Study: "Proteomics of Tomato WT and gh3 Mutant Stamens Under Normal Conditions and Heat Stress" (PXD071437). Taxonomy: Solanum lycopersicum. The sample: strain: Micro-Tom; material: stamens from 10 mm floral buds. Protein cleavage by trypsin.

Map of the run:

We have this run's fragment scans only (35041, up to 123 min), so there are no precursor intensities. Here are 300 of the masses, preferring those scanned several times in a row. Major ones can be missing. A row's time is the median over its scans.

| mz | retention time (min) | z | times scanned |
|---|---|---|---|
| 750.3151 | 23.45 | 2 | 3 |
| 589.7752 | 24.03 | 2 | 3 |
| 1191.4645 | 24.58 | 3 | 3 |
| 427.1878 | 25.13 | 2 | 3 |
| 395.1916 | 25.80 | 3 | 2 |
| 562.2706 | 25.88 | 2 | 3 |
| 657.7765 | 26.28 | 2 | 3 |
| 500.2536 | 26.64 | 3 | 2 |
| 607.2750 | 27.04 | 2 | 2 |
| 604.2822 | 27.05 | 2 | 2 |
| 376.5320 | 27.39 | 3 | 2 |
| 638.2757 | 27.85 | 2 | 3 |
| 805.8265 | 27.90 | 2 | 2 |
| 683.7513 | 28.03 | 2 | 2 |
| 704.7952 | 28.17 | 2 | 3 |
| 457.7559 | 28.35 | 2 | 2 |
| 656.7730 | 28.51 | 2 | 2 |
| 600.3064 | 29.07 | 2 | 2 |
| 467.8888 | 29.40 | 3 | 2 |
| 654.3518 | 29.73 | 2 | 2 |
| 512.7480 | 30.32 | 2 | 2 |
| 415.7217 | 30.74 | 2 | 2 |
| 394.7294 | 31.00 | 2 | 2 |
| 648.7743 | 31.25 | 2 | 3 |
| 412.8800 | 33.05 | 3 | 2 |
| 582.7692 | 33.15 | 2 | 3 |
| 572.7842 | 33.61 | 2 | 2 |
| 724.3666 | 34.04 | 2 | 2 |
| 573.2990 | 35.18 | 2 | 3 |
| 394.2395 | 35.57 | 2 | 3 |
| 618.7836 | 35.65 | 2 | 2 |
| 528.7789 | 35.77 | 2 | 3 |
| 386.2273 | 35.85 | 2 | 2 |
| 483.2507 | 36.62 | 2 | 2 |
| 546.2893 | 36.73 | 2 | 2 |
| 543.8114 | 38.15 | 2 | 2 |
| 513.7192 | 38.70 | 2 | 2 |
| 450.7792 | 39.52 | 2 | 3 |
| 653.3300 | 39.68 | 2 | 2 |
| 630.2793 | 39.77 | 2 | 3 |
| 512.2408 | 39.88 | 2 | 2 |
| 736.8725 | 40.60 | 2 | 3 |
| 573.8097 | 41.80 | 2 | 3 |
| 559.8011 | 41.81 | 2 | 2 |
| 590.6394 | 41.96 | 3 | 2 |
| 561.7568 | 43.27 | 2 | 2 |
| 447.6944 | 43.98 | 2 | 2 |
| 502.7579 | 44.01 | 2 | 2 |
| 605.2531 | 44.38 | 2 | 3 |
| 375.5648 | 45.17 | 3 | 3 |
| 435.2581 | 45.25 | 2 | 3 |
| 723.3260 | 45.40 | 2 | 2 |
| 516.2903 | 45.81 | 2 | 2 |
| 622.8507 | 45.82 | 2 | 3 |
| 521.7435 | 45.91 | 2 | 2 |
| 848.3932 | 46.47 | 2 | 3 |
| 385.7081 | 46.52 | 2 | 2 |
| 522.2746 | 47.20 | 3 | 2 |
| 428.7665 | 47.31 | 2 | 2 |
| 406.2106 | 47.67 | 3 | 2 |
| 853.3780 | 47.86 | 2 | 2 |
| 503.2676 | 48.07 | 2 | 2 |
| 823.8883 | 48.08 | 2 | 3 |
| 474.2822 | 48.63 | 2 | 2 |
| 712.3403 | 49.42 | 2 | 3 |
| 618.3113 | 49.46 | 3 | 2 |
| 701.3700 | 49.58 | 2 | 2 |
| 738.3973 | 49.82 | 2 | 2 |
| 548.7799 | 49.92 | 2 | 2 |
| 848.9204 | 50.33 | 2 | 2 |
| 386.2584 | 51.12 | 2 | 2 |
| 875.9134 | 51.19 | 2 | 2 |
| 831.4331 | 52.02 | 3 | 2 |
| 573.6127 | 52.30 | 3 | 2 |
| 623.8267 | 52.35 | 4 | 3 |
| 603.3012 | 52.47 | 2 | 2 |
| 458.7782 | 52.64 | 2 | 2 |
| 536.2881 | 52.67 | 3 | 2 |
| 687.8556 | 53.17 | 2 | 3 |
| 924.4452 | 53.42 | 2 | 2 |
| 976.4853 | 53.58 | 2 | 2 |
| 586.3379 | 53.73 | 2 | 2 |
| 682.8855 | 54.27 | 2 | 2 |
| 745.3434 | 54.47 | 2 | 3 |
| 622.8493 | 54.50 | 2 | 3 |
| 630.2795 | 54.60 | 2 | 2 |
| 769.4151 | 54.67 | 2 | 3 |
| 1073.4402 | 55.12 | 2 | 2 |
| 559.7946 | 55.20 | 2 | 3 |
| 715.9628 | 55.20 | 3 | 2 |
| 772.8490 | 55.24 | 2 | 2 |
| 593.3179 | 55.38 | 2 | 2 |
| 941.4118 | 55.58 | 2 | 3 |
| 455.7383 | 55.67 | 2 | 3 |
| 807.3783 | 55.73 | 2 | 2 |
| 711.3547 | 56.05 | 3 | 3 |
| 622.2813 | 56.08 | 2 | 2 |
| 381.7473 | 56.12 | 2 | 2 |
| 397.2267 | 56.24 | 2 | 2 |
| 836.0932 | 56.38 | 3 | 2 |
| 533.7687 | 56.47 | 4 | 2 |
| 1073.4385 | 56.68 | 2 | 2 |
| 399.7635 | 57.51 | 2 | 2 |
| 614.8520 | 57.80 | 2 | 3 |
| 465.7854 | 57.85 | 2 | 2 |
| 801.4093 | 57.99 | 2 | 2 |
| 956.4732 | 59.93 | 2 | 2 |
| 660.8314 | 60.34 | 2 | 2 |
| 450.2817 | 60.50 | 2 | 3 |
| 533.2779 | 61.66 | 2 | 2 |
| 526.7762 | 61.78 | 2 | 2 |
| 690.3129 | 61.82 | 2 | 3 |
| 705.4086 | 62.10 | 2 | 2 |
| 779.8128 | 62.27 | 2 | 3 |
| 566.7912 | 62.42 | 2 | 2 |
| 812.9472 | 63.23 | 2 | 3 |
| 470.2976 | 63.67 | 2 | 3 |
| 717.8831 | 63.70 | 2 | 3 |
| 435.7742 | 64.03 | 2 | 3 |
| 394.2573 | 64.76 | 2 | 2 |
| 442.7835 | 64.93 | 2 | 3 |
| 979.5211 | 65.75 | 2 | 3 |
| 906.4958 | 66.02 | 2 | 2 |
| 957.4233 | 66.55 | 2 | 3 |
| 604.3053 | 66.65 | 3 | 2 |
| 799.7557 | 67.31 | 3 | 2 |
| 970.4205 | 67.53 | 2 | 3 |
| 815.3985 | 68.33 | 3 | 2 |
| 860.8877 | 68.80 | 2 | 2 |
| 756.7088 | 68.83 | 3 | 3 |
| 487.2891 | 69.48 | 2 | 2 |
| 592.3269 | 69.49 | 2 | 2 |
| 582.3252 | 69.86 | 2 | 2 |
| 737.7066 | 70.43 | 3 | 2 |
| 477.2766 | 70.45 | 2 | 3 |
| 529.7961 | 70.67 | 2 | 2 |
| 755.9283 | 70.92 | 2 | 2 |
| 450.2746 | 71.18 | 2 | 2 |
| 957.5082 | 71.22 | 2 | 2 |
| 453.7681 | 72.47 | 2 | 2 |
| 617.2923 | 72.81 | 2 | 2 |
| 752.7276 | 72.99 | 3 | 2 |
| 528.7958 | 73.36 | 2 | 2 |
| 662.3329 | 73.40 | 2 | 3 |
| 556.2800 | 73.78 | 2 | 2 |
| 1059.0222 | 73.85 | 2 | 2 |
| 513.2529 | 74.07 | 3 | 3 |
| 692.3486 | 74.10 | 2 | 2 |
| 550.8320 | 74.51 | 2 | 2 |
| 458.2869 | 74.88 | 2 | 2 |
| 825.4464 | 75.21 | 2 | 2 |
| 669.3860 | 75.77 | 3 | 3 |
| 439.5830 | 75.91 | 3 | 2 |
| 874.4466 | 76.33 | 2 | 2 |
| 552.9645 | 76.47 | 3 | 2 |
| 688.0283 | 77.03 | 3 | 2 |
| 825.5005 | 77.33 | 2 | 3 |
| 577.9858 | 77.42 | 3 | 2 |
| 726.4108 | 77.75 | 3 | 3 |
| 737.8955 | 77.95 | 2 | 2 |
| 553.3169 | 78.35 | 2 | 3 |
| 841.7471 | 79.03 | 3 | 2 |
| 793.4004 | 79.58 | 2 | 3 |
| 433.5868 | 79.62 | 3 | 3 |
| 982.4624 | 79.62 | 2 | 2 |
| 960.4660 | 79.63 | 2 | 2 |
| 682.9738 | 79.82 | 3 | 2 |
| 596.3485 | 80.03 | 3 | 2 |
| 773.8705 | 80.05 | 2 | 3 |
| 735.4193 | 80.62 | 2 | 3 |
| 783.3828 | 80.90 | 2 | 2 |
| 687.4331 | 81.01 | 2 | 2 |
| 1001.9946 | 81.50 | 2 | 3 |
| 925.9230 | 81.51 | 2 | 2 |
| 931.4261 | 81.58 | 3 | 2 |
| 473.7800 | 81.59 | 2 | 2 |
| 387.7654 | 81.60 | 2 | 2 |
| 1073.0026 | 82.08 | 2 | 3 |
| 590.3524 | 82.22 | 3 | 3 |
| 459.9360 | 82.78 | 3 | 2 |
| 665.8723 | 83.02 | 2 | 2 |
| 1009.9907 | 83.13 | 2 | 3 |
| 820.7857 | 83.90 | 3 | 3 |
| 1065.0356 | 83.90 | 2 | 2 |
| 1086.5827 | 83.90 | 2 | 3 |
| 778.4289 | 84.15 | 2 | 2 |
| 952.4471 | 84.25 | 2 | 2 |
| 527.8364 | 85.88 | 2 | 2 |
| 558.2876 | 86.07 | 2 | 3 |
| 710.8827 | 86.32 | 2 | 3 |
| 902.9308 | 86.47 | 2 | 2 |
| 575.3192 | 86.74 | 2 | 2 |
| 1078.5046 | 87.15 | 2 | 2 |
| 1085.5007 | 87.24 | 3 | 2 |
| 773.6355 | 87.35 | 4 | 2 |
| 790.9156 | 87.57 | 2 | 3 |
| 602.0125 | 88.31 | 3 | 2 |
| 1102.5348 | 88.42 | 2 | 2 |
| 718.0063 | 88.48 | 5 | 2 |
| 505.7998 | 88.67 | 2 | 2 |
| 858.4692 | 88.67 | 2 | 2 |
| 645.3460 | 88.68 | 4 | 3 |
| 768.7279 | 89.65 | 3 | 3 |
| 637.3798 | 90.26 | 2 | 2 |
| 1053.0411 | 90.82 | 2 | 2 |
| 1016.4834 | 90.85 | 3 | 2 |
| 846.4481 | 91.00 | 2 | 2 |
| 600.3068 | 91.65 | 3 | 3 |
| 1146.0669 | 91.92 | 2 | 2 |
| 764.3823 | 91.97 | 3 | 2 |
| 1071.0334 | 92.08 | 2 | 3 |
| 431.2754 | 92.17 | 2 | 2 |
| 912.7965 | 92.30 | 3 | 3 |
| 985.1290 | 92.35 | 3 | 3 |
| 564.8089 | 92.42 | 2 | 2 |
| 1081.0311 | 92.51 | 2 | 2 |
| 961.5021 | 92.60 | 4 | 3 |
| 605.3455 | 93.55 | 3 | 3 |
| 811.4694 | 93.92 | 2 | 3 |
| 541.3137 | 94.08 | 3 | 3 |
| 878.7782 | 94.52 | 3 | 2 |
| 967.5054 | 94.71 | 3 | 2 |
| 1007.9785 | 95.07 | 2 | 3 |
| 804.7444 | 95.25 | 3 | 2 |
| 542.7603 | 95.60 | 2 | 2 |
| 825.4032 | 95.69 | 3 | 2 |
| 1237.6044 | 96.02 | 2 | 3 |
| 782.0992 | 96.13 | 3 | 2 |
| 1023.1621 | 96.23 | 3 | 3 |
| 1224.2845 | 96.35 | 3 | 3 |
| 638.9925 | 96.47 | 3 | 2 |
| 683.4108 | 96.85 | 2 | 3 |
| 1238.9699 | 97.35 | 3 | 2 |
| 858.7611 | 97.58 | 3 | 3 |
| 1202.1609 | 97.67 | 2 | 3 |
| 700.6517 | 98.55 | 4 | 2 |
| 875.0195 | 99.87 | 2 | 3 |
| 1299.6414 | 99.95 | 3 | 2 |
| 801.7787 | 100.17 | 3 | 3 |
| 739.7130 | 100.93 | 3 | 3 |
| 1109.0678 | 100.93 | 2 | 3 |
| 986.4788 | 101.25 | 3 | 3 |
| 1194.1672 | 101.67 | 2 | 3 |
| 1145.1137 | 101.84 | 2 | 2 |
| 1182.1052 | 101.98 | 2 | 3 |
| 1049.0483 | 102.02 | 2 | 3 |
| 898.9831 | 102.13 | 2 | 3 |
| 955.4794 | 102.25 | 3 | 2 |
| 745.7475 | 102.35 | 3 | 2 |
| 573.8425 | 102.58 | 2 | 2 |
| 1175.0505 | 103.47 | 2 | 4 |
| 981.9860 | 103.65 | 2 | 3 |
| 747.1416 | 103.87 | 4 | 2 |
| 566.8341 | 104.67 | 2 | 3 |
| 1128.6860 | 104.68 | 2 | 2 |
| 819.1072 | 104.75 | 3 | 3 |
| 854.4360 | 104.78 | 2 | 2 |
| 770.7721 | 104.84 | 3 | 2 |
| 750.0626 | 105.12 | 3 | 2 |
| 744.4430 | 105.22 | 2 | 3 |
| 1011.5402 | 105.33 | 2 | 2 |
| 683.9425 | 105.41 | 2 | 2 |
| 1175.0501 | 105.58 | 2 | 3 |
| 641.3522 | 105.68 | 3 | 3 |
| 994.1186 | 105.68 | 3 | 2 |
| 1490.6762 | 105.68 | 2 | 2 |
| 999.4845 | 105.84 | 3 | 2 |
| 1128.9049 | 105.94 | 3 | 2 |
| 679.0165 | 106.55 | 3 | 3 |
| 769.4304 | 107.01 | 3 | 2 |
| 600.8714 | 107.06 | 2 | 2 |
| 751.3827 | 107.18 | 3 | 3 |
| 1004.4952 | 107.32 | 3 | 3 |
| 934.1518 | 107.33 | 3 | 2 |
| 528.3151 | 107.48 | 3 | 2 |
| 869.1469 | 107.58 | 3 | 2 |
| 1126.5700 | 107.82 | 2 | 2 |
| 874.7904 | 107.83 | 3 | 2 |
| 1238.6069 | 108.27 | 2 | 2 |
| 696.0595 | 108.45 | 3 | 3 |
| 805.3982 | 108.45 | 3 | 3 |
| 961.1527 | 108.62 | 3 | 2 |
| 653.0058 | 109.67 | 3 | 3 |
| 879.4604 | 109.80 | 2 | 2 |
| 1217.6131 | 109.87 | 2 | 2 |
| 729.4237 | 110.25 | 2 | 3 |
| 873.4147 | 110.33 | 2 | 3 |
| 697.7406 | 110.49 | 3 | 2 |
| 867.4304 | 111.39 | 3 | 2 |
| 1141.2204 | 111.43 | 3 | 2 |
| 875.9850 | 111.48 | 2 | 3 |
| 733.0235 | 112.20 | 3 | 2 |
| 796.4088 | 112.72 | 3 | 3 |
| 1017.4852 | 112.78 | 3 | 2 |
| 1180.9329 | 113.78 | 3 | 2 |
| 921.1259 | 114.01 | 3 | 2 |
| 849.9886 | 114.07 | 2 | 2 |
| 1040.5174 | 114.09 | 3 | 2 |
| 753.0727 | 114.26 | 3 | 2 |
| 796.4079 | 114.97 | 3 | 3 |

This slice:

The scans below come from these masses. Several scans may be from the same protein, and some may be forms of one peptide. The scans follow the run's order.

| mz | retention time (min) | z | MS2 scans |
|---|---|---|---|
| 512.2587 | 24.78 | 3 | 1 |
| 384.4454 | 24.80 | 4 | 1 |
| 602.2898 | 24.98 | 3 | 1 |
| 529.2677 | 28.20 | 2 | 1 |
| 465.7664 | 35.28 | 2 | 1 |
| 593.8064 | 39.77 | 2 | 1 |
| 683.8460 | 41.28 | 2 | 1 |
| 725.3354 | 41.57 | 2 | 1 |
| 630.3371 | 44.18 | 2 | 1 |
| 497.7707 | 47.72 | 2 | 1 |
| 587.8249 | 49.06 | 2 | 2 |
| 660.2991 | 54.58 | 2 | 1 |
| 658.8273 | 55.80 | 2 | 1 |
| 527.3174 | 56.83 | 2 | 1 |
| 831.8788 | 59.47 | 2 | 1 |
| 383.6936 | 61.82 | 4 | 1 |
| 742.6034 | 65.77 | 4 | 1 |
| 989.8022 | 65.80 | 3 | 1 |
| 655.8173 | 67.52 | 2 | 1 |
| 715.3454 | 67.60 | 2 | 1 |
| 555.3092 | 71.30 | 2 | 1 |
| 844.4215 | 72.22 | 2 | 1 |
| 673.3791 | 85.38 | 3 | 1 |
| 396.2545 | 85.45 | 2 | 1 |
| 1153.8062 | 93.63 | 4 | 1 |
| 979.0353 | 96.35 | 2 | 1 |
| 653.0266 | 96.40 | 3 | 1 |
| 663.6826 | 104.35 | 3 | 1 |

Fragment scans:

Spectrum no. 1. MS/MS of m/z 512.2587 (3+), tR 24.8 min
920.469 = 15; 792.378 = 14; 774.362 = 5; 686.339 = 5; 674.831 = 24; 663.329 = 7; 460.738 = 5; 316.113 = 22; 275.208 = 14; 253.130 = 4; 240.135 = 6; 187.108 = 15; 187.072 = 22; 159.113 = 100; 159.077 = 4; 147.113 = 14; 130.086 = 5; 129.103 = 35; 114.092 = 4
Sequence: SVGEEIKEGSDEKK (strong)
From: Methyltransferase PMT26 (LOC101264521, A0A3Q7GLR8)
Fragment ions: {"y1-H2O": 129.10, "y1-NH3": 130.09, "y1": 147.11, "internal-GE-CO": 159.08, "a2": 159.11, "internal-GE": 187.07, "b2": 187.11, "y2": 275.21, "internal-GEE": 316.11, "y8(2+)": 460.74, "y6": 663.33, "y12(2+)": 674.83, "y7-H2O": 774.36, "y7": 792.38, "y8": 920.47}

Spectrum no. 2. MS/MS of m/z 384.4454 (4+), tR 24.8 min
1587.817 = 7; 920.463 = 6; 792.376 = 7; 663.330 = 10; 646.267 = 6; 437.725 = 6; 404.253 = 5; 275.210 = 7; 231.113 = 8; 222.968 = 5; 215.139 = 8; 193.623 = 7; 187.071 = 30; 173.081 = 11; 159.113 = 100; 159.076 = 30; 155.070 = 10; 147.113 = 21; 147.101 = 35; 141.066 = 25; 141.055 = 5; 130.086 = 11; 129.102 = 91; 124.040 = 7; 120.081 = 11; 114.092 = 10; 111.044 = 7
The same neutral mass as scan 1, in a different charge state and at about the same time. The peaks in common include scan 1's y1, y2, y6, y7 and y8.
Sequence: SVGEEIKEGSDEKK (strong)
From: Methyltransferase PMT26 (LOC101264521, A0A3Q7GLR8)
Fragment ions: {"y1-H2O": 129.10, "y1-NH3": 130.09, "y1": 147.11, "a2": 159.11, "y3-H2O(2+)": 193.62, "y2": 275.21, "y3": 404.25, "y6": 663.33, "y7": 792.38, "y8": 920.46}

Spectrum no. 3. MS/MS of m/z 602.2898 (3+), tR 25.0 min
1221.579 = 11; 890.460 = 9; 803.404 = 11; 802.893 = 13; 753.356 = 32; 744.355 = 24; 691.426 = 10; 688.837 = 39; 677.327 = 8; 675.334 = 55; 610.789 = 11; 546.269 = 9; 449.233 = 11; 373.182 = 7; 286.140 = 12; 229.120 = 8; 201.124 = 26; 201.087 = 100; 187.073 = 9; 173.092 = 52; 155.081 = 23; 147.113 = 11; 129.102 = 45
Sequence: AEVEGVENSSKPESGSAK (very strong)
From: DnaJ homolog subfamily C member 2-like (LOC101246382, A0A3Q7ELW1)
Fragment ions: {"y1-H2O": 129.10, "y1": 147.11, "a2": 173.09, "internal-EG": 187.07, "b2": 201.09, "y2-NH3": 201.12, "internal-EV": 229.12, "internal-VEG": 286.14, "y5": 449.23, "y11(2+)": 546.27, "y12(2+)": 610.79, "y7": 675.33, "y14(2+)": 688.84, "y15-H2O(2+)": 744.36, "y15(2+)": 753.36, "y16(2+)": 802.89, "y9": 890.46}

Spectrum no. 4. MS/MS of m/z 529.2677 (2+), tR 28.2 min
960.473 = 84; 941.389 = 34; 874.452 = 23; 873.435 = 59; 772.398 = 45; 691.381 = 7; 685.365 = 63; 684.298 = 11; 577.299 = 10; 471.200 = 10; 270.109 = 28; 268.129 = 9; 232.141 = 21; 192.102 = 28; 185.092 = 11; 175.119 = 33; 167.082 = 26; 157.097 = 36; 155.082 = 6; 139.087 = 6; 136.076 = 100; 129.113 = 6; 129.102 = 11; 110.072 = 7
Sequence: PSTSPNLEGR (very strong)
From: Plastid lipid-associated protein/fibrillin conserved domain-containing protein (LOC101263678, A0A3Q7FKZ2)
Fragment ions: {"Imm-R": 129.11, "a2": 157.10, "b2-H2O": 167.08, "y1": 175.12, "b2": 185.09, "y2": 232.14, "b3-H2O": 268.13, "y6": 685.37, "y7": 772.40, "y8": 873.44, "y9": 960.47}

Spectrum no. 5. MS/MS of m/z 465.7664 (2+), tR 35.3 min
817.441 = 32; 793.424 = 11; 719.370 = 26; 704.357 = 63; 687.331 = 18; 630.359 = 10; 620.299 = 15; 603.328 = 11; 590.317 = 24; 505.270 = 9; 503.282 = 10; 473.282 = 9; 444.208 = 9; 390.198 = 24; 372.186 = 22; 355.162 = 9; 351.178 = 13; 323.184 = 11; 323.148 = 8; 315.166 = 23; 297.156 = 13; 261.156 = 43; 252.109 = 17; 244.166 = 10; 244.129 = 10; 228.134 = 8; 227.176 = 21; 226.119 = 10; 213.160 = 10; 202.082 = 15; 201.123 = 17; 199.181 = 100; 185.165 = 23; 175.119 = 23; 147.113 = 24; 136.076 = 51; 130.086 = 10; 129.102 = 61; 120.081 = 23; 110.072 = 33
Sequence: ILNSIENK (very strong)
From: Plastid lipid-associated protein/fibrillin conserved domain-containing protein (LOC101263678, A0A3Q7FKZ2)
Fragment ions: {"y1-H2O": 129.10, "y1-NH3": 130.09, "y1": 147.11, "a2": 199.18, "internal-SI": 201.12, "internal-NS": 202.08, "b2": 227.18, "internal-LN": 228.13, "y2-NH3": 244.13, "y2": 261.16, "internal-LNS-H2O": 297.16, "internal-LNS": 315.17, "y3-H2O": 372.19, "y3": 390.20, "internal-NSIE": 444.21, "y4": 503.28, "y5": 590.32, "y6-NH3": 687.33, "y6": 704.36, "y7": 817.44}

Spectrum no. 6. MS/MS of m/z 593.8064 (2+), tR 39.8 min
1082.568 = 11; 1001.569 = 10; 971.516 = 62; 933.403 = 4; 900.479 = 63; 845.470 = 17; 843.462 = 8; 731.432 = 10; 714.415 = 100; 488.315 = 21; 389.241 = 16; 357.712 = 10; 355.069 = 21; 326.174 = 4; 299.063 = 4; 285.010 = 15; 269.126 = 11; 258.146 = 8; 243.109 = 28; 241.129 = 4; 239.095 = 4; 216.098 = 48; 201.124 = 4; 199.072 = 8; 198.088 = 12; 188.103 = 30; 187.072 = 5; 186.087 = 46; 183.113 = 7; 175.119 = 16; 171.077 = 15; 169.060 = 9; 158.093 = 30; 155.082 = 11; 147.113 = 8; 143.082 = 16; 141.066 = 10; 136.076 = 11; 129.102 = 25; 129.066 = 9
Sequence: NTAGEPEVLTR (very strong)
From: Plastid lipid-associated protein/fibrillin conserved domain-containing protein (LOC101263678, A0A3Q7FKZ2)
Fragment ions: {"internal-AG": 129.07, "y1-NH3": 158.09, "internal-GE-H2O": 169.06, "y1": 175.12, "internal-GE": 187.07, "a2": 188.10, "b2-H2O": 198.09, "b2-NH3": 199.07, "b2": 216.10, "b3-H2O": 269.13, "internal-PEV": 326.17, "y6(2+)": 357.71, "y4": 488.32, "y6": 714.42, "y7": 843.46, "y8": 900.48, "y9": 971.52}

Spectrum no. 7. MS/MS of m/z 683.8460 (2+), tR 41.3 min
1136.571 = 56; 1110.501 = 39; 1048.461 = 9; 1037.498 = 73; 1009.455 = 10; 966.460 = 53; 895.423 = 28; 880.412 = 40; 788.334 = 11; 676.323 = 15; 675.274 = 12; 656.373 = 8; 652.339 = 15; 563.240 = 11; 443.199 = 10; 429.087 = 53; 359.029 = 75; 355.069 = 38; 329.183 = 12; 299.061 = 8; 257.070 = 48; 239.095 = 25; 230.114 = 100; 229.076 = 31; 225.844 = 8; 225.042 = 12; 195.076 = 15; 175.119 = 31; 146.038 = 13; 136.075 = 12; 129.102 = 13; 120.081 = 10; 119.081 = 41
Sequence: not identified

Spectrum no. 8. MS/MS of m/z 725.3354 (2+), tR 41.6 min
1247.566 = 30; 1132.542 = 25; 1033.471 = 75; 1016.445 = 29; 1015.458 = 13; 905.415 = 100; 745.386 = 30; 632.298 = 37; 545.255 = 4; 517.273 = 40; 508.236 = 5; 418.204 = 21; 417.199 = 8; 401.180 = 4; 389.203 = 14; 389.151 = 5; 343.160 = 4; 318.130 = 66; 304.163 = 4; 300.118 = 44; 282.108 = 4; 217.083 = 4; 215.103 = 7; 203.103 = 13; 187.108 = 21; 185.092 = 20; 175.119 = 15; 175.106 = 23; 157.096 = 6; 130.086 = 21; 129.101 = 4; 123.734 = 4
Sequence: TTDVQC(cam)IDVNER (very strong)
From: Plastid lipid-associated protein/fibrillin conserved domain-containing protein (LOC101263678, A0A3Q7FKZ2)
Fragment ions: {"a2": 175.11, "y1": 175.12, "b2-H2O": 185.09, "internal-DV-CO": 187.11, "b2": 203.10, "internal-DV": 215.10, "internal-TD": 217.08, "b3-H2O": 300.12, "y2": 304.16, "b3": 318.13, "internal-DVQ": 343.16, "internal-C(cam)ID": 389.15, "a4": 389.20, "y3-NH3": 401.18, "b4": 417.20, "y3": 418.20, "y8-H2O(2+)": 508.24, "y4": 517.27, "b5": 545.26, "y5": 632.30, "y6": 745.39, "y7": 905.42, "y8-NH3": 1016.45, "y8": 1033.47, "y9": 1132.54, "y10": 1247.57}

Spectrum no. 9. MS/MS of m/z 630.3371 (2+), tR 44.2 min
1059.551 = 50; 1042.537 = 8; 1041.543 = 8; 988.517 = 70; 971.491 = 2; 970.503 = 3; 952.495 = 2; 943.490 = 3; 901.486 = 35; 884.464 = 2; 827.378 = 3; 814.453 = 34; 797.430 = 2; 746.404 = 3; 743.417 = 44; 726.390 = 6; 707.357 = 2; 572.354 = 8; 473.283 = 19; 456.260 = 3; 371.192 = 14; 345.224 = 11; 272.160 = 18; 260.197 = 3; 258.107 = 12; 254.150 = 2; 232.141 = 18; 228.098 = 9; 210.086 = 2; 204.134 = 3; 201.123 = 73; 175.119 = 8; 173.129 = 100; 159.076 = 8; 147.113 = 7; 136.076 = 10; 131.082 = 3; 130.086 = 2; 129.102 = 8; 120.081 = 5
Sequence: SLASSANGVQIGR (very strong)
From: Non-specific lipid-transfer protein (A0A3Q7IKQ0)
Fragment ions: {"internal-AS-CO": 131.08, "internal-AS": 159.08, "a2": 173.13, "y1": 175.12, "b2": 201.12, "y2": 232.14, "b3-H2O": 254.15, "b3": 272.16, "y3": 345.22, "y4-NH3": 456.26, "y4": 473.28, "y5": 572.35, "y7-NH3": 726.39, "y7": 743.42, "y8-NH3": 797.43, "y8": 814.45, "y9-NH3": 884.46, "y9": 901.49, "y10-H2O": 970.50, "y10-NH3": 971.49, "y10": 988.52, "y11-H2O": 1041.54, "y11-NH3": 1042.54, "y11": 1059.55}

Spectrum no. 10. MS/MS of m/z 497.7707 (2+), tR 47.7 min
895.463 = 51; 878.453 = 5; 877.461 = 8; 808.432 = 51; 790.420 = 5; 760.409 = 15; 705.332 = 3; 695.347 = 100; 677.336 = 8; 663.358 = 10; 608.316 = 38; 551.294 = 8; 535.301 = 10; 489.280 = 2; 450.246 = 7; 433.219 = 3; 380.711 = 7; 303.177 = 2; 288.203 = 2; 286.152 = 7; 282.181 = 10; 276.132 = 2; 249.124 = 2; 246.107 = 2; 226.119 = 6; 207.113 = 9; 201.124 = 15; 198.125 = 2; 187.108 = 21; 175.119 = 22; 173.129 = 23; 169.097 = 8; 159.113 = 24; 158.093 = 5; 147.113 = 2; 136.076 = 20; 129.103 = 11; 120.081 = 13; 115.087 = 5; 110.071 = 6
Sequence: VSLSGTFQR (very strong)
From: Plastid lipid-associated protein/fibrillin conserved domain-containing protein (LOC101263678, A0A3Q7FKZ2)
Fragment ions: {"Imm-F": 120.08, "y1-NH3": 158.09, "a2": 159.11, "b2-H2O": 169.10, "internal-SL-CO": 173.13, "y1": 175.12, "b2": 187.11, "internal-SL": 201.12, "internal-SGT": 246.11, "internal-TF": 249.12, "internal-FQ": 276.13, "b3-H2O": 282.18, "y2-NH3": 286.15, "y2": 303.18, "y3-NH3": 433.22, "y3": 450.25, "y4": 551.29, "y5": 608.32, "y6-H2O": 677.34, "y6": 695.35, "y7-H2O": 790.42, "y7": 808.43, "y8-H2O": 877.46, "y8": 895.46}

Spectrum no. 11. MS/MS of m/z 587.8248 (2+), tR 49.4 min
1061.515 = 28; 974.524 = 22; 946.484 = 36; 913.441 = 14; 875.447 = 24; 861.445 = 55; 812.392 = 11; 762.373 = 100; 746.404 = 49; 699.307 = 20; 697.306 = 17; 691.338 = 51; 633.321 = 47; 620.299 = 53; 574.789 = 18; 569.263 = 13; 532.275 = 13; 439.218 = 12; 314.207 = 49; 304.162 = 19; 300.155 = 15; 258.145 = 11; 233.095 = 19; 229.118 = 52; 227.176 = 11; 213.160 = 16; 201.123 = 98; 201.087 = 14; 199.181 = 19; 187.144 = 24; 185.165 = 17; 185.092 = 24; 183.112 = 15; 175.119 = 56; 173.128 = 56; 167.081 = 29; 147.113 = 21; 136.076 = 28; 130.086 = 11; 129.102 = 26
Sequence: SLLVAAGTTADR (very strong)
From: Non-specific lipid-transfer protein (A0A3Q7IKQ0)
Fragment ions: {"a2": 173.13, "y1": 175.12, "b2-H2O": 183.11, "internal-LV-CO": 185.17, "internal-LL-CO": 199.18, "b2": 201.12, "internal-LV": 213.16, "internal-LL": 227.18, "b3": 314.21, "y6": 620.30, "y7": 691.34, "y8": 762.37, "y9": 861.45, "y10": 974.52}
Probable second peptide in the scan: LDAELTVEER, charge 2, m/z 587.80; its peaks: b2 229.12, b3 300.16, y2 304.16, y4 532.28, y5 633.32, y6 746.40, y7 875.45, y8 946.48, y9 1061.52

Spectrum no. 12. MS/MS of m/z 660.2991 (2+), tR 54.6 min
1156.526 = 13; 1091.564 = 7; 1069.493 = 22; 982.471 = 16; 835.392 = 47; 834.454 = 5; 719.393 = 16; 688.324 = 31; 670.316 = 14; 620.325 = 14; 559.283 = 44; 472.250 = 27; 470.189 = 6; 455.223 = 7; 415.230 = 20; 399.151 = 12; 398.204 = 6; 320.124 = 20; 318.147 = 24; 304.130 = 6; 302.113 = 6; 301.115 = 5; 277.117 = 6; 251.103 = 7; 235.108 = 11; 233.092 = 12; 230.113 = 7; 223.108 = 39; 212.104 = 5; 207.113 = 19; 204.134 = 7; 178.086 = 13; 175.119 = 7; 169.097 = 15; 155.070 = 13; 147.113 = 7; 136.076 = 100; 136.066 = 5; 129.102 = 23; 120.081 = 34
Sequence: YSSFFESGPNGK (very strong)
From: Methyltransferase (LOC101266635, A0A3Q7H6J7)
Fragment ions: {"Imm-F": 120.08, "y1-H2O": 129.10, "Imm-Y": 136.08, "y1": 147.11, "y2": 204.13, "internal-SF-CO": 207.11, "internal-PN": 212.10, "a2": 223.11, "b2-H2O": 233.09, "internal-SF": 235.11, "b2": 251.10, "internal-FE": 277.12, "b3-H2O": 320.12, "y4-NH3": 398.20, "y4": 415.23, "y5-NH3": 455.22, "y5": 472.25, "y6": 559.28, "y7-H2O": 670.32, "y7": 688.32, "y8": 835.39, "y9": 982.47, "y10": 1069.49, "y11": 1156.53}

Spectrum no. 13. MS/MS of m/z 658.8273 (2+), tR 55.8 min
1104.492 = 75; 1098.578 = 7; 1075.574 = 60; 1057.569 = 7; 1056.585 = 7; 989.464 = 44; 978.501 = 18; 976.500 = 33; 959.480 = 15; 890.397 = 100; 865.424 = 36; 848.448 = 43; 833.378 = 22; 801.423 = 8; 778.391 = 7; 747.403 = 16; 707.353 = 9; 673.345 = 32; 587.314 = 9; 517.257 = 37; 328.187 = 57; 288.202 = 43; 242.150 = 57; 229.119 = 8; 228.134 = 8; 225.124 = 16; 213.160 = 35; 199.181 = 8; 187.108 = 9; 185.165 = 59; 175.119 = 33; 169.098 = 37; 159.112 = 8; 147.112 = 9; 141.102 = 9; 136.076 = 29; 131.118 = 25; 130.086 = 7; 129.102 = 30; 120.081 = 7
Sequence: VLDVGC(cam)GVGGPMR (very strong)
From: Methyltransferase (LOC101266635, A0A3Q7H6J7)
Fragment ions: {"y1": 175.12, "a2": 185.17, "b2": 213.16, "internal-LD": 229.12, "b3": 328.19, "y5": 517.26, "y7": 673.35, "y8": 833.38, "y9": 890.40, "y10": 989.46, "y11": 1104.49}

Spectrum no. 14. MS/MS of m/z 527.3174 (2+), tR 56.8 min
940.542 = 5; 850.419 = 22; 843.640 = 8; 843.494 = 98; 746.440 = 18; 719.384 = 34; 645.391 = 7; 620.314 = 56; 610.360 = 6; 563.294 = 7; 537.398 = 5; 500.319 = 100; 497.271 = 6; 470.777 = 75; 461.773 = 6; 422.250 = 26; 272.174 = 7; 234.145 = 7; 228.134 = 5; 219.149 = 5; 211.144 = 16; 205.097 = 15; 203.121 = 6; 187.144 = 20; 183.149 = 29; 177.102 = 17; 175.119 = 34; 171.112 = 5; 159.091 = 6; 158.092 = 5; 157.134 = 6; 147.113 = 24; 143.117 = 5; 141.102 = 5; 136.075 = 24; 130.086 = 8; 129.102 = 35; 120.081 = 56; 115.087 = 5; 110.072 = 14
Sequence: IPPTLANLSK (very strong)
From: Plastid lipid-associated protein/fibrillin conserved domain-containing protein (LOC101263678, A0A3Q7FKZ2)
Fragment ions: {"y1-H2O": 129.10, "y1-NH3": 130.09, "y1": 147.11, "a2": 183.15, "b2": 211.14, "y2": 234.15, "y8(2+)": 422.25, "y9-H2O(2+)": 461.77, "y9(2+)": 470.78, "internal-PTLAN": 497.27, "internal-PTLANL": 610.36, "y6": 645.39, "y7": 746.44, "y8": 843.49, "y9": 940.54}
Probable second peptide in the scan: GFMVGPYQR, charge 2, m/z 527.76; its peaks: y1 175.12, b2 205.10, y4 563.29, y5 620.31, y6 719.38, y7 850.42

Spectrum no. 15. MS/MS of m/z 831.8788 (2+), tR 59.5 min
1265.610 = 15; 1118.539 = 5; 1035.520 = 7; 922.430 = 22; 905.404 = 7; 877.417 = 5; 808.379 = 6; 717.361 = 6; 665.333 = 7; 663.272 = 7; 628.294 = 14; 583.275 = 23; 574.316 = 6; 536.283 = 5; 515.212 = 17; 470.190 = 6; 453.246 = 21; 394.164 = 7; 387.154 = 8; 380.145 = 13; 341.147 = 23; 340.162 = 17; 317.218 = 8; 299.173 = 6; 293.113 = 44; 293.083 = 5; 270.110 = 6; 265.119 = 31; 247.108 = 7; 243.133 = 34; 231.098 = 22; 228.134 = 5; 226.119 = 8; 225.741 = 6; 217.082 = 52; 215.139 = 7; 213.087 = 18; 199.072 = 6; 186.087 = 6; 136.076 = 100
Sequence: LEAGPDPQNITEYES (strong)
From: Plastid lipid-associated protein/fibrillin conserved domain-containing protein (LOC101263678, A0A3Q7FKZ2)
Fragment ions: {"Imm-Y": 136.08, "internal-PD": 213.09, "a2": 215.14, "y2-H2O": 217.08, "internal-PQ": 226.12, "internal-NI": 228.13, "internal-TE": 231.10, "b2": 243.13, "internal-EY-CO": 265.12, "internal-GPD": 270.11, "internal-EY": 293.11, "internal-PQN": 340.16, "internal-DPQ": 341.15, "y3-H2O": 380.15, "internal-TEY": 394.16, "internal-PQNI": 453.25, "b6": 583.28, "b8": 808.38, "b9-NH3": 905.40, "b9": 922.43, "b10": 1035.52, "b11-H2O": 1118.54, "b12": 1265.61}

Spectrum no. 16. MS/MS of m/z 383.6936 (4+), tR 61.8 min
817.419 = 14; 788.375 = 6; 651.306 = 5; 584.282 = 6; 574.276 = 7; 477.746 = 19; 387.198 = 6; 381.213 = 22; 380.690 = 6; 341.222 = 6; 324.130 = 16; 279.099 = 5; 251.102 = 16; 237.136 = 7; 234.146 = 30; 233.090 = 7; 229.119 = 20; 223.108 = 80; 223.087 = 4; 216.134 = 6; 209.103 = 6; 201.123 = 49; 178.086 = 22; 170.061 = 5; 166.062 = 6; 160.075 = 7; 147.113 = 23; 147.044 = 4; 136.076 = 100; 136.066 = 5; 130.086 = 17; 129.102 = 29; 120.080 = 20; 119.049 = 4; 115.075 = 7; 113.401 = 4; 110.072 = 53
Sequence: SYDLVHADHLFSK (very strong)
From: Methyltransferase PMT26 (LOC101264521, A0A3Q7GLR8)
Fragment ions: {"Imm-H": 110.07, "Imm-F": 120.08, "y1-H2O": 129.10, "y1-NH3": 130.09, "Imm-Y": 136.08, "y1": 147.11, "internal-DL-CO": 201.12, "internal-HA": 209.10, "y2-H2O": 216.13, "a2": 223.11, "internal-DL": 229.12, "b2-H2O": 233.09, "y2": 234.15, "internal-VH": 237.14, "b2": 251.10, "internal-YD": 279.10, "internal-HAD": 324.13, "y3": 381.21, "y8(2+)": 477.75, "y7": 817.42}

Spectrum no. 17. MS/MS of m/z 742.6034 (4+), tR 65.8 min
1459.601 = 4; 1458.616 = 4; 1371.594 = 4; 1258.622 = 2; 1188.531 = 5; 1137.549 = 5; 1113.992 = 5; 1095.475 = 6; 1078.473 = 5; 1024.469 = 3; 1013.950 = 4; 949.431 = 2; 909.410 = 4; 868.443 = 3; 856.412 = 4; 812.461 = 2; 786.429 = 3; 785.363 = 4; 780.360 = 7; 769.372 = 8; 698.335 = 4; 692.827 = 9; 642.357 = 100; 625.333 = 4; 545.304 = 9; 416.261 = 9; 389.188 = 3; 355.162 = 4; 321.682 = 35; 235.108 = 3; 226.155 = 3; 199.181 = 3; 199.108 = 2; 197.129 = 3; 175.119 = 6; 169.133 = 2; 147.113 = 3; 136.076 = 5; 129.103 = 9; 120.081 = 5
Sequence: MKEEYVEGEFESPKVDEEAVPEQLR (very strong)
From: Plastid lipid-associated protein/fibrillin conserved domain-containing protein (LOC101263678, A0A3Q7FKZ2)
Fragment ions: {"Imm-F": 120.08, "Imm-Y": 136.08, "internal-VP-CO": 169.13, "y1": 175.12, "internal-VP": 197.13, "internal-PK": 226.16, "y5(2+)": 321.68, "internal-PEQ": 355.16, "b3": 389.19, "y3": 416.26, "y4": 545.30, "y5-NH3": 625.33, "y5": 642.36, "internal-PKVDEE": 698.34, "b6": 780.36, "y7": 812.46, "b7": 909.41, "b16(2+)": 949.43, "b17(2+)": 1013.95, "b18(2+)": 1078.47, "b9": 1095.48, "b19(2+)": 1113.99, "b12": 1458.62}

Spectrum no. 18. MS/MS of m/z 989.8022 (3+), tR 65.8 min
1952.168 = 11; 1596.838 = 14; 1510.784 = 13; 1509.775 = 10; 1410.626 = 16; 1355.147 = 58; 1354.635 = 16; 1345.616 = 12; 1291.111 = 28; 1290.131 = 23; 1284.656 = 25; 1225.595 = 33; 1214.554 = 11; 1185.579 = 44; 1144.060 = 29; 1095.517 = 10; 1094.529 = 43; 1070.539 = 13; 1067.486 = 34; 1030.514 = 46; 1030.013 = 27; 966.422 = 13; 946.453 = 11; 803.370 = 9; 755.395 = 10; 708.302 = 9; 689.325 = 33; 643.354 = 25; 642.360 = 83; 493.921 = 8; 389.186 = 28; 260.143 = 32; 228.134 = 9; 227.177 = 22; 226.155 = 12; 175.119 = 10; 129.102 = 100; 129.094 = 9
The same neutral mass as scan 17, in a different charge state and at about the same time. Shared peaks include that scan's b3, y1 and y5.
Sequence: MKEEYVEGEFESPKVDEEAVPEQLR (very strong)
From: Plastid lipid-associated protein/fibrillin conserved domain-containing protein (LOC101263678, A0A3Q7FKZ2)
Fragment ions: {"y1": 175.12, "internal-PK": 226.16, "b2": 260.14, "b3": 389.19, "y5": 642.36, "y13(2+)": 755.40, "b8": 966.42, "y18(2+)": 1030.01, "y18(2+) 13C": 1030.51, "y9": 1070.54, "y19(2+)": 1094.53, "y20(2+)": 1144.06, "y10": 1185.58, "y21(2+)": 1225.60, "y11": 1284.66, "y22(2+)": 1290.13, "y23-H2O(2+)": 1345.62, "y23(2+)": 1354.64, "y13": 1509.78, "y13 13C": 1510.78, "y14": 1596.84}

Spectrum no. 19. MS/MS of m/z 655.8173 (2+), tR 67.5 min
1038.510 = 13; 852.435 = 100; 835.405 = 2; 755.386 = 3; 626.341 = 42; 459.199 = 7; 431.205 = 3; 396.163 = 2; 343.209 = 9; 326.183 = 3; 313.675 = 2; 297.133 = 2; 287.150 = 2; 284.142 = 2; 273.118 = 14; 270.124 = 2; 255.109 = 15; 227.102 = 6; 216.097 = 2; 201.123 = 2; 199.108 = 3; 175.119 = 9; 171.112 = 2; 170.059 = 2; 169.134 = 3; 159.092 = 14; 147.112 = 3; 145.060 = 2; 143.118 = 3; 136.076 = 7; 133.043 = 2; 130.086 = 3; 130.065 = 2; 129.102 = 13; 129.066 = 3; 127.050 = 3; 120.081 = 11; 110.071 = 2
Sequence: GSQWPEPWPAR (very strong)
From: Methyltransferase PMT26 (LOC101264521, A0A3Q7GLR8)
Fragment ions: {"b2-H2O": 127.05, "b2": 145.06, "Imm-W": 159.09, "y1": 175.12, "internal-PE-CO": 199.11, "internal-SQ": 216.10, "internal-PE": 227.10, "b3-H2O": 255.11, "b3": 273.12, "internal-WP": 284.14, "y5(2+)": 313.68, "y3-NH3": 326.18, "y3": 343.21, "a4": 431.21, "b4": 459.20, "y5": 626.34, "y6": 755.39, "y7-NH3": 835.41, "y7": 852.44, "y8": 1038.51}

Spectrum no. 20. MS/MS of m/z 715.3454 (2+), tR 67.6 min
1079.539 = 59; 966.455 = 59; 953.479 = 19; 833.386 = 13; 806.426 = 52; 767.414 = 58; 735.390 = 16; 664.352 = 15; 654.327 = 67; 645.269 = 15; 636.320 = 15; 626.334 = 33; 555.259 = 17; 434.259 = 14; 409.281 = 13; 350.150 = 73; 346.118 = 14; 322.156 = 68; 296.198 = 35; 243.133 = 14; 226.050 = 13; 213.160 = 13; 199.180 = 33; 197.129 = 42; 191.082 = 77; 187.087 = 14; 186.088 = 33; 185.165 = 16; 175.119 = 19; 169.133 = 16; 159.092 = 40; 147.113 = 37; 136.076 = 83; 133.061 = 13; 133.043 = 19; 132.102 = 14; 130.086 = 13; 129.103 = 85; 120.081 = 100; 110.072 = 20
Sequence: no peptide assigned

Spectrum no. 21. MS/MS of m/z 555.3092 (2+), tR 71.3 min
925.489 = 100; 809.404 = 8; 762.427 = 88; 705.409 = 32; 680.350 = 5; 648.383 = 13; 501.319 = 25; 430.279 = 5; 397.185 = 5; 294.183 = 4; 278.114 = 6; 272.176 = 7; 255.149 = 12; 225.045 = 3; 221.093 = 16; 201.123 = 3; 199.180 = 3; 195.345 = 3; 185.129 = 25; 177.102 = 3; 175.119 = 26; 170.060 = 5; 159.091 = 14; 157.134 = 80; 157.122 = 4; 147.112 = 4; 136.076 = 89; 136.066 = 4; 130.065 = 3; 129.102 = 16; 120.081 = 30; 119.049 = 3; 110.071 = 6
Sequence: AIYGGFAAALR (very strong)
From: Methyltransferase PMT26 (LOC101264521, A0A3Q7GLR8)
Fragment ions: {"Imm-F": 120.08, "Imm-Y": 136.08, "a2": 157.13, "y1": 175.12, "b2": 185.13, "internal-YG": 221.09, "internal-YGG": 278.11, "y4": 430.28, "y5": 501.32, "y6": 648.38, "b7": 680.35, "y7": 705.41, "y8": 762.43, "y9": 925.49}

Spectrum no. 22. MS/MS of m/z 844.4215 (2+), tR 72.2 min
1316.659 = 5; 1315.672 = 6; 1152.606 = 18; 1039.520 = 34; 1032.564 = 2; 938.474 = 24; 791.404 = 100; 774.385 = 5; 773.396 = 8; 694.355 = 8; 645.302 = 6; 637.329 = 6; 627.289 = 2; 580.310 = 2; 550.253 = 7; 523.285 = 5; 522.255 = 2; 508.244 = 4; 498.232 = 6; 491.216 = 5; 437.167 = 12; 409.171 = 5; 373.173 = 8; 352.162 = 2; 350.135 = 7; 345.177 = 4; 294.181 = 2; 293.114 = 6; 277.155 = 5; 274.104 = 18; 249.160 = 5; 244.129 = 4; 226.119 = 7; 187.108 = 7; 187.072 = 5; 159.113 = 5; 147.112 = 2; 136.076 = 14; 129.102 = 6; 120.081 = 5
Sequence: VSGEYLTFPGGGTQFK (very strong)
From: Methyltransferase PMT26 (LOC101264521, A0A3Q7GLR8)
Fragment ions: {"Imm-F": 120.08, "y1-H2O": 129.10, "Imm-Y": 136.08, "y1": 147.11, "a2": 159.11, "internal-GE": 187.07, "b2": 187.11, "b3-H2O": 226.12, "b3": 244.13, "internal-SGE": 274.10, "y2-NH3": 277.16, "internal-EY": 293.11, "y2": 294.18, "a4": 345.18, "internal-GEY": 350.14, "b4": 373.17, "internal-SGEY": 437.17, "internal-PGGGTQ": 498.23, "y4": 523.29, "y5": 580.31, "y6": 637.33, "y7": 694.36, "y8-H2O": 773.40, "y8-NH3": 774.39, "y8": 791.40, "y9": 938.47, "y10": 1039.52, "y11": 1152.61, "y12": 1315.67}

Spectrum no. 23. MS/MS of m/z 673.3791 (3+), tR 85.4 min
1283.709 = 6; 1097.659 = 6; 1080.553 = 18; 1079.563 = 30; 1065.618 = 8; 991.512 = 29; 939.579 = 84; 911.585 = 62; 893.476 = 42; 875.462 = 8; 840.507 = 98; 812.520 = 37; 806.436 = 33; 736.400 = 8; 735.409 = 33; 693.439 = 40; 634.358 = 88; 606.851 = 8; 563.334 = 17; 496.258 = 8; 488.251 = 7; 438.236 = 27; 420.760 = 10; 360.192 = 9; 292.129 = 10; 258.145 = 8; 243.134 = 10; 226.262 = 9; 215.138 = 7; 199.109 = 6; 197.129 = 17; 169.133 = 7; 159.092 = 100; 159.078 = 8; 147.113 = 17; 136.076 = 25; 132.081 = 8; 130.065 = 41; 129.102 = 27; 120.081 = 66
Sequence: VLRPGGLFVWSATPVYQK (very strong)
From: Methyltransferase PMT26 (LOC101264521, A0A3Q7GLR8)
Fragment ions: {"Imm-F": 120.08, "y1-H2O": 129.10, "Imm-Y": 136.08, "y1": 147.11, "internal-SA": 159.08, "Imm-W": 159.09, "internal-PV-CO": 169.13, "internal-PV": 197.13, "internal-TP": 199.11, "y2-NH3": 258.15, "internal-YQ": 292.13, "internal-PVY": 360.19, "b8(2+)": 420.76, "y3": 438.24, "internal-PVYQ": 488.25, "b10(2+)": 563.33, "b11(2+)": 606.85, "y5": 634.36, "b7": 693.44, "y6": 735.41, "y7": 806.44, "a8": 812.52, "b8": 840.51, "y8-H2O": 875.46, "y8": 893.48, "a9": 911.59, "b9": 939.58, "y9": 1079.56}

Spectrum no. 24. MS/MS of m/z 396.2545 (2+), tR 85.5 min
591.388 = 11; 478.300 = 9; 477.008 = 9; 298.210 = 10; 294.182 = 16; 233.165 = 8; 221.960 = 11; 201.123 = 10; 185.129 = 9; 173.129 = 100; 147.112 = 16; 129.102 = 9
Sequence: SLLLAFK (strong); else SLILAFK (very weak)
The sequence fits with Ile and with Leu.
From: Plastid lipid-associated protein/fibrillin conserved domain-containing protein (LOC101263678, A0A3Q7FKZ2)
Fragment ions for the first candidate: {"y1-H2O": 129.10, "y1": 147.11, "a2": 173.13, "internal-LA": 185.13, "b2": 201.12, "y2": 294.18, "internal-LLA": 298.21, "y4": 478.30, "y5": 591.39}

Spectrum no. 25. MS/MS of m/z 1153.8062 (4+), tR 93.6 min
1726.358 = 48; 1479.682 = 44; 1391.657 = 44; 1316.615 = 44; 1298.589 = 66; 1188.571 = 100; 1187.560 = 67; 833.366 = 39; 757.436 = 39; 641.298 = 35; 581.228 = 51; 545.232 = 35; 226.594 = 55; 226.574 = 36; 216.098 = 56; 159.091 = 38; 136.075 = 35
Sequence: no reliable match

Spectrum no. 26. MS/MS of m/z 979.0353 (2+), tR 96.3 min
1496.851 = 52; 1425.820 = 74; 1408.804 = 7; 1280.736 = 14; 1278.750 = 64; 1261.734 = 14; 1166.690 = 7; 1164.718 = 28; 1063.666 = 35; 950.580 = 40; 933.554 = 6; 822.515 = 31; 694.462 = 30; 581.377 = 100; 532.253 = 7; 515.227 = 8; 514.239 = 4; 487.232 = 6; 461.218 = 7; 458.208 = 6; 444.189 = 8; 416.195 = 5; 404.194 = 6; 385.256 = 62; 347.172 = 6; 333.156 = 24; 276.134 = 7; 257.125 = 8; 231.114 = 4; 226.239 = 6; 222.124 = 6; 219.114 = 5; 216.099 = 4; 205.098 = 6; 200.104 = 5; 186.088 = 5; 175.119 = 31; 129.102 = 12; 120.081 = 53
Sequence: GAFGQAFNTLQQLPVPIR (very strong)
From: Plastid lipid-associated protein/fibrillin conserved domain-containing protein (LOC101263678, A0A3Q7FKZ2)
Fragment ions: {"Imm-F": 120.08, "y1": 175.12, "internal-GQ": 186.09, "internal-QA": 200.10, "internal-FG": 205.10, "internal-NT": 216.10, "internal-AF": 219.11, "internal-QQ": 257.13, "b3": 276.13, "b4": 333.16, "internal-QAF": 347.17, "y3": 385.26, "internal-AFGQ": 404.19, "b5-NH3": 444.19, "b5": 461.22, "b6-H2O": 514.24, "b6-NH3": 515.23, "b6": 532.25, "y5": 581.38, "y6": 694.46, "y7": 822.52, "y8-NH3": 933.55, "y8": 950.58, "y9": 1063.67, "y10": 1164.72, "y11-NH3": 1261.73, "y11": 1278.75, "y12-NH3": 1408.80, "y12": 1425.82, "y13": 1496.85}

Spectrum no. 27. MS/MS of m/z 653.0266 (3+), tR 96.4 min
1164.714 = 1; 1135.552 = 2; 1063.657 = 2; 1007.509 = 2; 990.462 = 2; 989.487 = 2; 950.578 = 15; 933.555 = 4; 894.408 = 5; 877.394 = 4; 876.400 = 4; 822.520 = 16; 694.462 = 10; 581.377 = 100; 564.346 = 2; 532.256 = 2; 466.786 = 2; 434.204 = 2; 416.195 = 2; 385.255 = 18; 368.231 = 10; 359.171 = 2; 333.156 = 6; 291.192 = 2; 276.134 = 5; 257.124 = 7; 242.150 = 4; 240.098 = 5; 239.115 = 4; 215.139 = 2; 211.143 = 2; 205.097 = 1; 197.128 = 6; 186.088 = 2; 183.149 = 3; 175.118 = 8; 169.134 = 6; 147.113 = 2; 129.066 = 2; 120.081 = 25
Same neutral mass as scan 26, in a different charge state and at about the same time. Shared peaks include scan 26's y1, y3, y5, y6, y7, y8, y9 and y10.
Sequence: GAFGQAFNTLQQLPVPIR (very strong)
From: Plastid lipid-associated protein/fibrillin conserved domain-containing protein (LOC101263678, A0A3Q7FKZ2)
Fragment ions: {"Imm-F": 120.08, "b2": 129.07, "internal-PV-CO": 169.13, "y1": 175.12, "internal-LP-CO": 183.15, "internal-GQ": 186.09, "internal-PV": 197.13, "internal-FG": 205.10, "internal-LP": 211.14, "internal-TL": 215.14, "internal-LQ": 242.15, "internal-QQ": 257.12, "b3": 276.13, "y5(2+)": 291.19, "b4": 333.16, "y3-NH3": 368.23, "y3": 385.26, "internal-AFNT": 434.20, "b6": 532.26, "y5-NH3": 564.35, "y5": 581.38, "y6": 694.46, "y7": 822.52, "b9-H2O": 876.40, "b9": 894.41, "y8-NH3": 933.56, "y8": 950.58, "b10-H2O": 989.49, "b10-NH3": 990.46, "y9": 1063.66, "b11": 1135.55, "y10": 1164.71}

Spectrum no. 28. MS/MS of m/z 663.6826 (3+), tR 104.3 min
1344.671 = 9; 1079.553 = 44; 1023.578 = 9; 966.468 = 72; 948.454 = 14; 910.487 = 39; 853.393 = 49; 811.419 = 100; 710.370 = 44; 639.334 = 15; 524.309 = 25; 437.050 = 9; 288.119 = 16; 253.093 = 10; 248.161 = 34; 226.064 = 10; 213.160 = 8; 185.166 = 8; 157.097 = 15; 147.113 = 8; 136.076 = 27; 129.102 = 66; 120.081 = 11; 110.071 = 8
Sequence: GVVDVHDMLLVTADYLTK (very strong)
From: Methyltransferase (LOC101266635, A0A3Q7H6J7)
Fragment ions: {"Imm-H": 110.07, "a2": 129.10, "Imm-Y": 136.08, "y1": 147.11, "b2": 157.10, "internal-LV-CO": 185.17, "internal-LV": 213.16, "y2": 248.16, "internal-HD": 253.09, "internal-TAD": 288.12, "y4": 524.31, "y5": 639.33, "y6": 710.37, "y7": 811.42, "b8": 853.39, "y8": 910.49, "b9-H2O": 948.45, "b9": 966.47, "y9": 1023.58, "b10": 1079.55}

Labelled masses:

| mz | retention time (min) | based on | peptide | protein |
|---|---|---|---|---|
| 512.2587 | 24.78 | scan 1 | SVGEEIKEGSDEKK | Methyltransferase PMT26 (A0A3Q7GLR8) |
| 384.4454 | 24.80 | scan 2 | SVGEEIKEGSDEKK | Methyltransferase PMT26 (A0A3Q7GLR8) |
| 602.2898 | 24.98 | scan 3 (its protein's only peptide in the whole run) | AEVEGVENSSKPESGSAK | DnaJ homolog subfamily C member 2-like (A0A3Q7ELW1) (rests on one peptide) |
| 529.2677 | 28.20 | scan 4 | PSTSPNLEGR | Plastid lipid-associated protein/fibrillin conserved domain-containing protein (A0A3Q7FKZ2) |
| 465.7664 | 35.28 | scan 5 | ILNSIENK | Plastid lipid-associated protein/fibrillin conserved domain-containing protein (A0A3Q7FKZ2) |
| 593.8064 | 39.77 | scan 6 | NTAGEPEVLTR | Plastid lipid-associated protein/fibrillin conserved domain-containing protein (A0A3Q7FKZ2) |
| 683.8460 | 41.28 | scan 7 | unlabelled | - |
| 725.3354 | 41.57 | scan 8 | TTDVQC(cam)IDVNER | Plastid lipid-associated protein/fibrillin conserved domain-containing protein (A0A3Q7FKZ2) |
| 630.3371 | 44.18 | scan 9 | SLASSANGVQIGR | Non-specific lipid-transfer protein (A0A3Q7IKQ0) |
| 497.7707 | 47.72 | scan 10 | VSLSGTFQR | Plastid lipid-associated protein/fibrillin conserved domain-containing protein (A0A3Q7FKZ2) |
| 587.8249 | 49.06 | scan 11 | SLLVAAGTTADR | Non-specific lipid-transfer protein (A0A3Q7IKQ0) |
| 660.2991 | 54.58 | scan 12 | YSSFFESGPNGK | Methyltransferase (A0A3Q7H6J7) |
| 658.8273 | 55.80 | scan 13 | VLDVGC(cam)GVGGPMR | Methyltransferase (A0A3Q7H6J7) |
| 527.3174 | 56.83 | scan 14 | IPPTLANLSK | Plastid lipid-associated protein/fibrillin conserved domain-containing protein (A0A3Q7FKZ2) |
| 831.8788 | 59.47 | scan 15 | LEAGPDPQNITEYES | Plastid lipid-associated protein/fibrillin conserved domain-containing protein (A0A3Q7FKZ2) |
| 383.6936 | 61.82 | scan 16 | SYDLVHADHLFSK | Methyltransferase PMT26 (A0A3Q7GLR8) |
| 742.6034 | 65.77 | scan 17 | MKEEYVEGEFESPKVDEEAVPEQLR | Plastid lipid-associated protein/fibrillin conserved domain-containing protein (A0A3Q7FKZ2) |
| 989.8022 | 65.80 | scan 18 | MKEEYVEGEFESPKVDEEAVPEQLR | Plastid lipid-associated protein/fibrillin conserved domain-containing protein (A0A3Q7FKZ2) |
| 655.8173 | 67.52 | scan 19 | GSQWPEPWPAR | Methyltransferase PMT26 (A0A3Q7GLR8) |
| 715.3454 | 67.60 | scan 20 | unlabelled | - |
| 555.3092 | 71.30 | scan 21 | AIYGGFAAALR | Methyltransferase PMT26 (A0A3Q7GLR8) |
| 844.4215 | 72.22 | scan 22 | VSGEYLTFPGGGTQFK | Methyltransferase PMT26 (A0A3Q7GLR8) |
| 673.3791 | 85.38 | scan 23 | VLRPGGLFVWSATPVYQK | Methyltransferase PMT26 (A0A3Q7GLR8) |
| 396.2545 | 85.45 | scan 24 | SLLLAFK | Plastid lipid-associated protein/fibrillin conserved domain-containing protein (A0A3Q7FKZ2) |
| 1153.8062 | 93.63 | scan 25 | unlabelled | - |
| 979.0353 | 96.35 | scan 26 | GAFGQAFNTLQQLPVPIR | Plastid lipid-associated protein/fibrillin conserved domain-containing protein (A0A3Q7FKZ2) |
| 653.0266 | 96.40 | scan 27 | GAFGQAFNTLQQLPVPIR | Plastid lipid-associated protein/fibrillin conserved domain-containing protein (A0A3Q7FKZ2) |
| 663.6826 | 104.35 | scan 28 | GVVDVHDMLLVTADYLTK | Methyltransferase (A0A3Q7H6J7) |

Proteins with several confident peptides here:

- Scans 1, 2, 16, 19, 21, 22 and 23: 6 peptides of Methyltransferase PMT26 (LOC101264521, A0A3Q7GLR8). These scans cover residues 186-199, 369-384, 497-514, 601-611, 669-679 and 722-734 of its 813 residues.
- Scans 4, 5, 6, 8, 10, 14, 15, 17, 18, 24, 26 and 27: 10 peptides of Plastid lipid-associated protein/fibrillin conserved domain-containing protein (LOC101263678, A0A3Q7FKZ2). These scans cover residues 71-77, 90-101, 114-123, 146-155, 173-180, 195-237, 246-254 and 270-295 of its 295 residues.
- Scans 9 and 11: 2 peptides of Non-specific lipid-transfer protein (A0A3Q7IKQ0). These scans cover residues 175-186 and 195-207 of its 441 residues.
- Scans 12, 13 and 28: 3 peptides of Methyltransferase (LOC101266635, A0A3Q7H6J7). These scans cover residues 59-70, 135-147 and 327-344 of its 363 residues.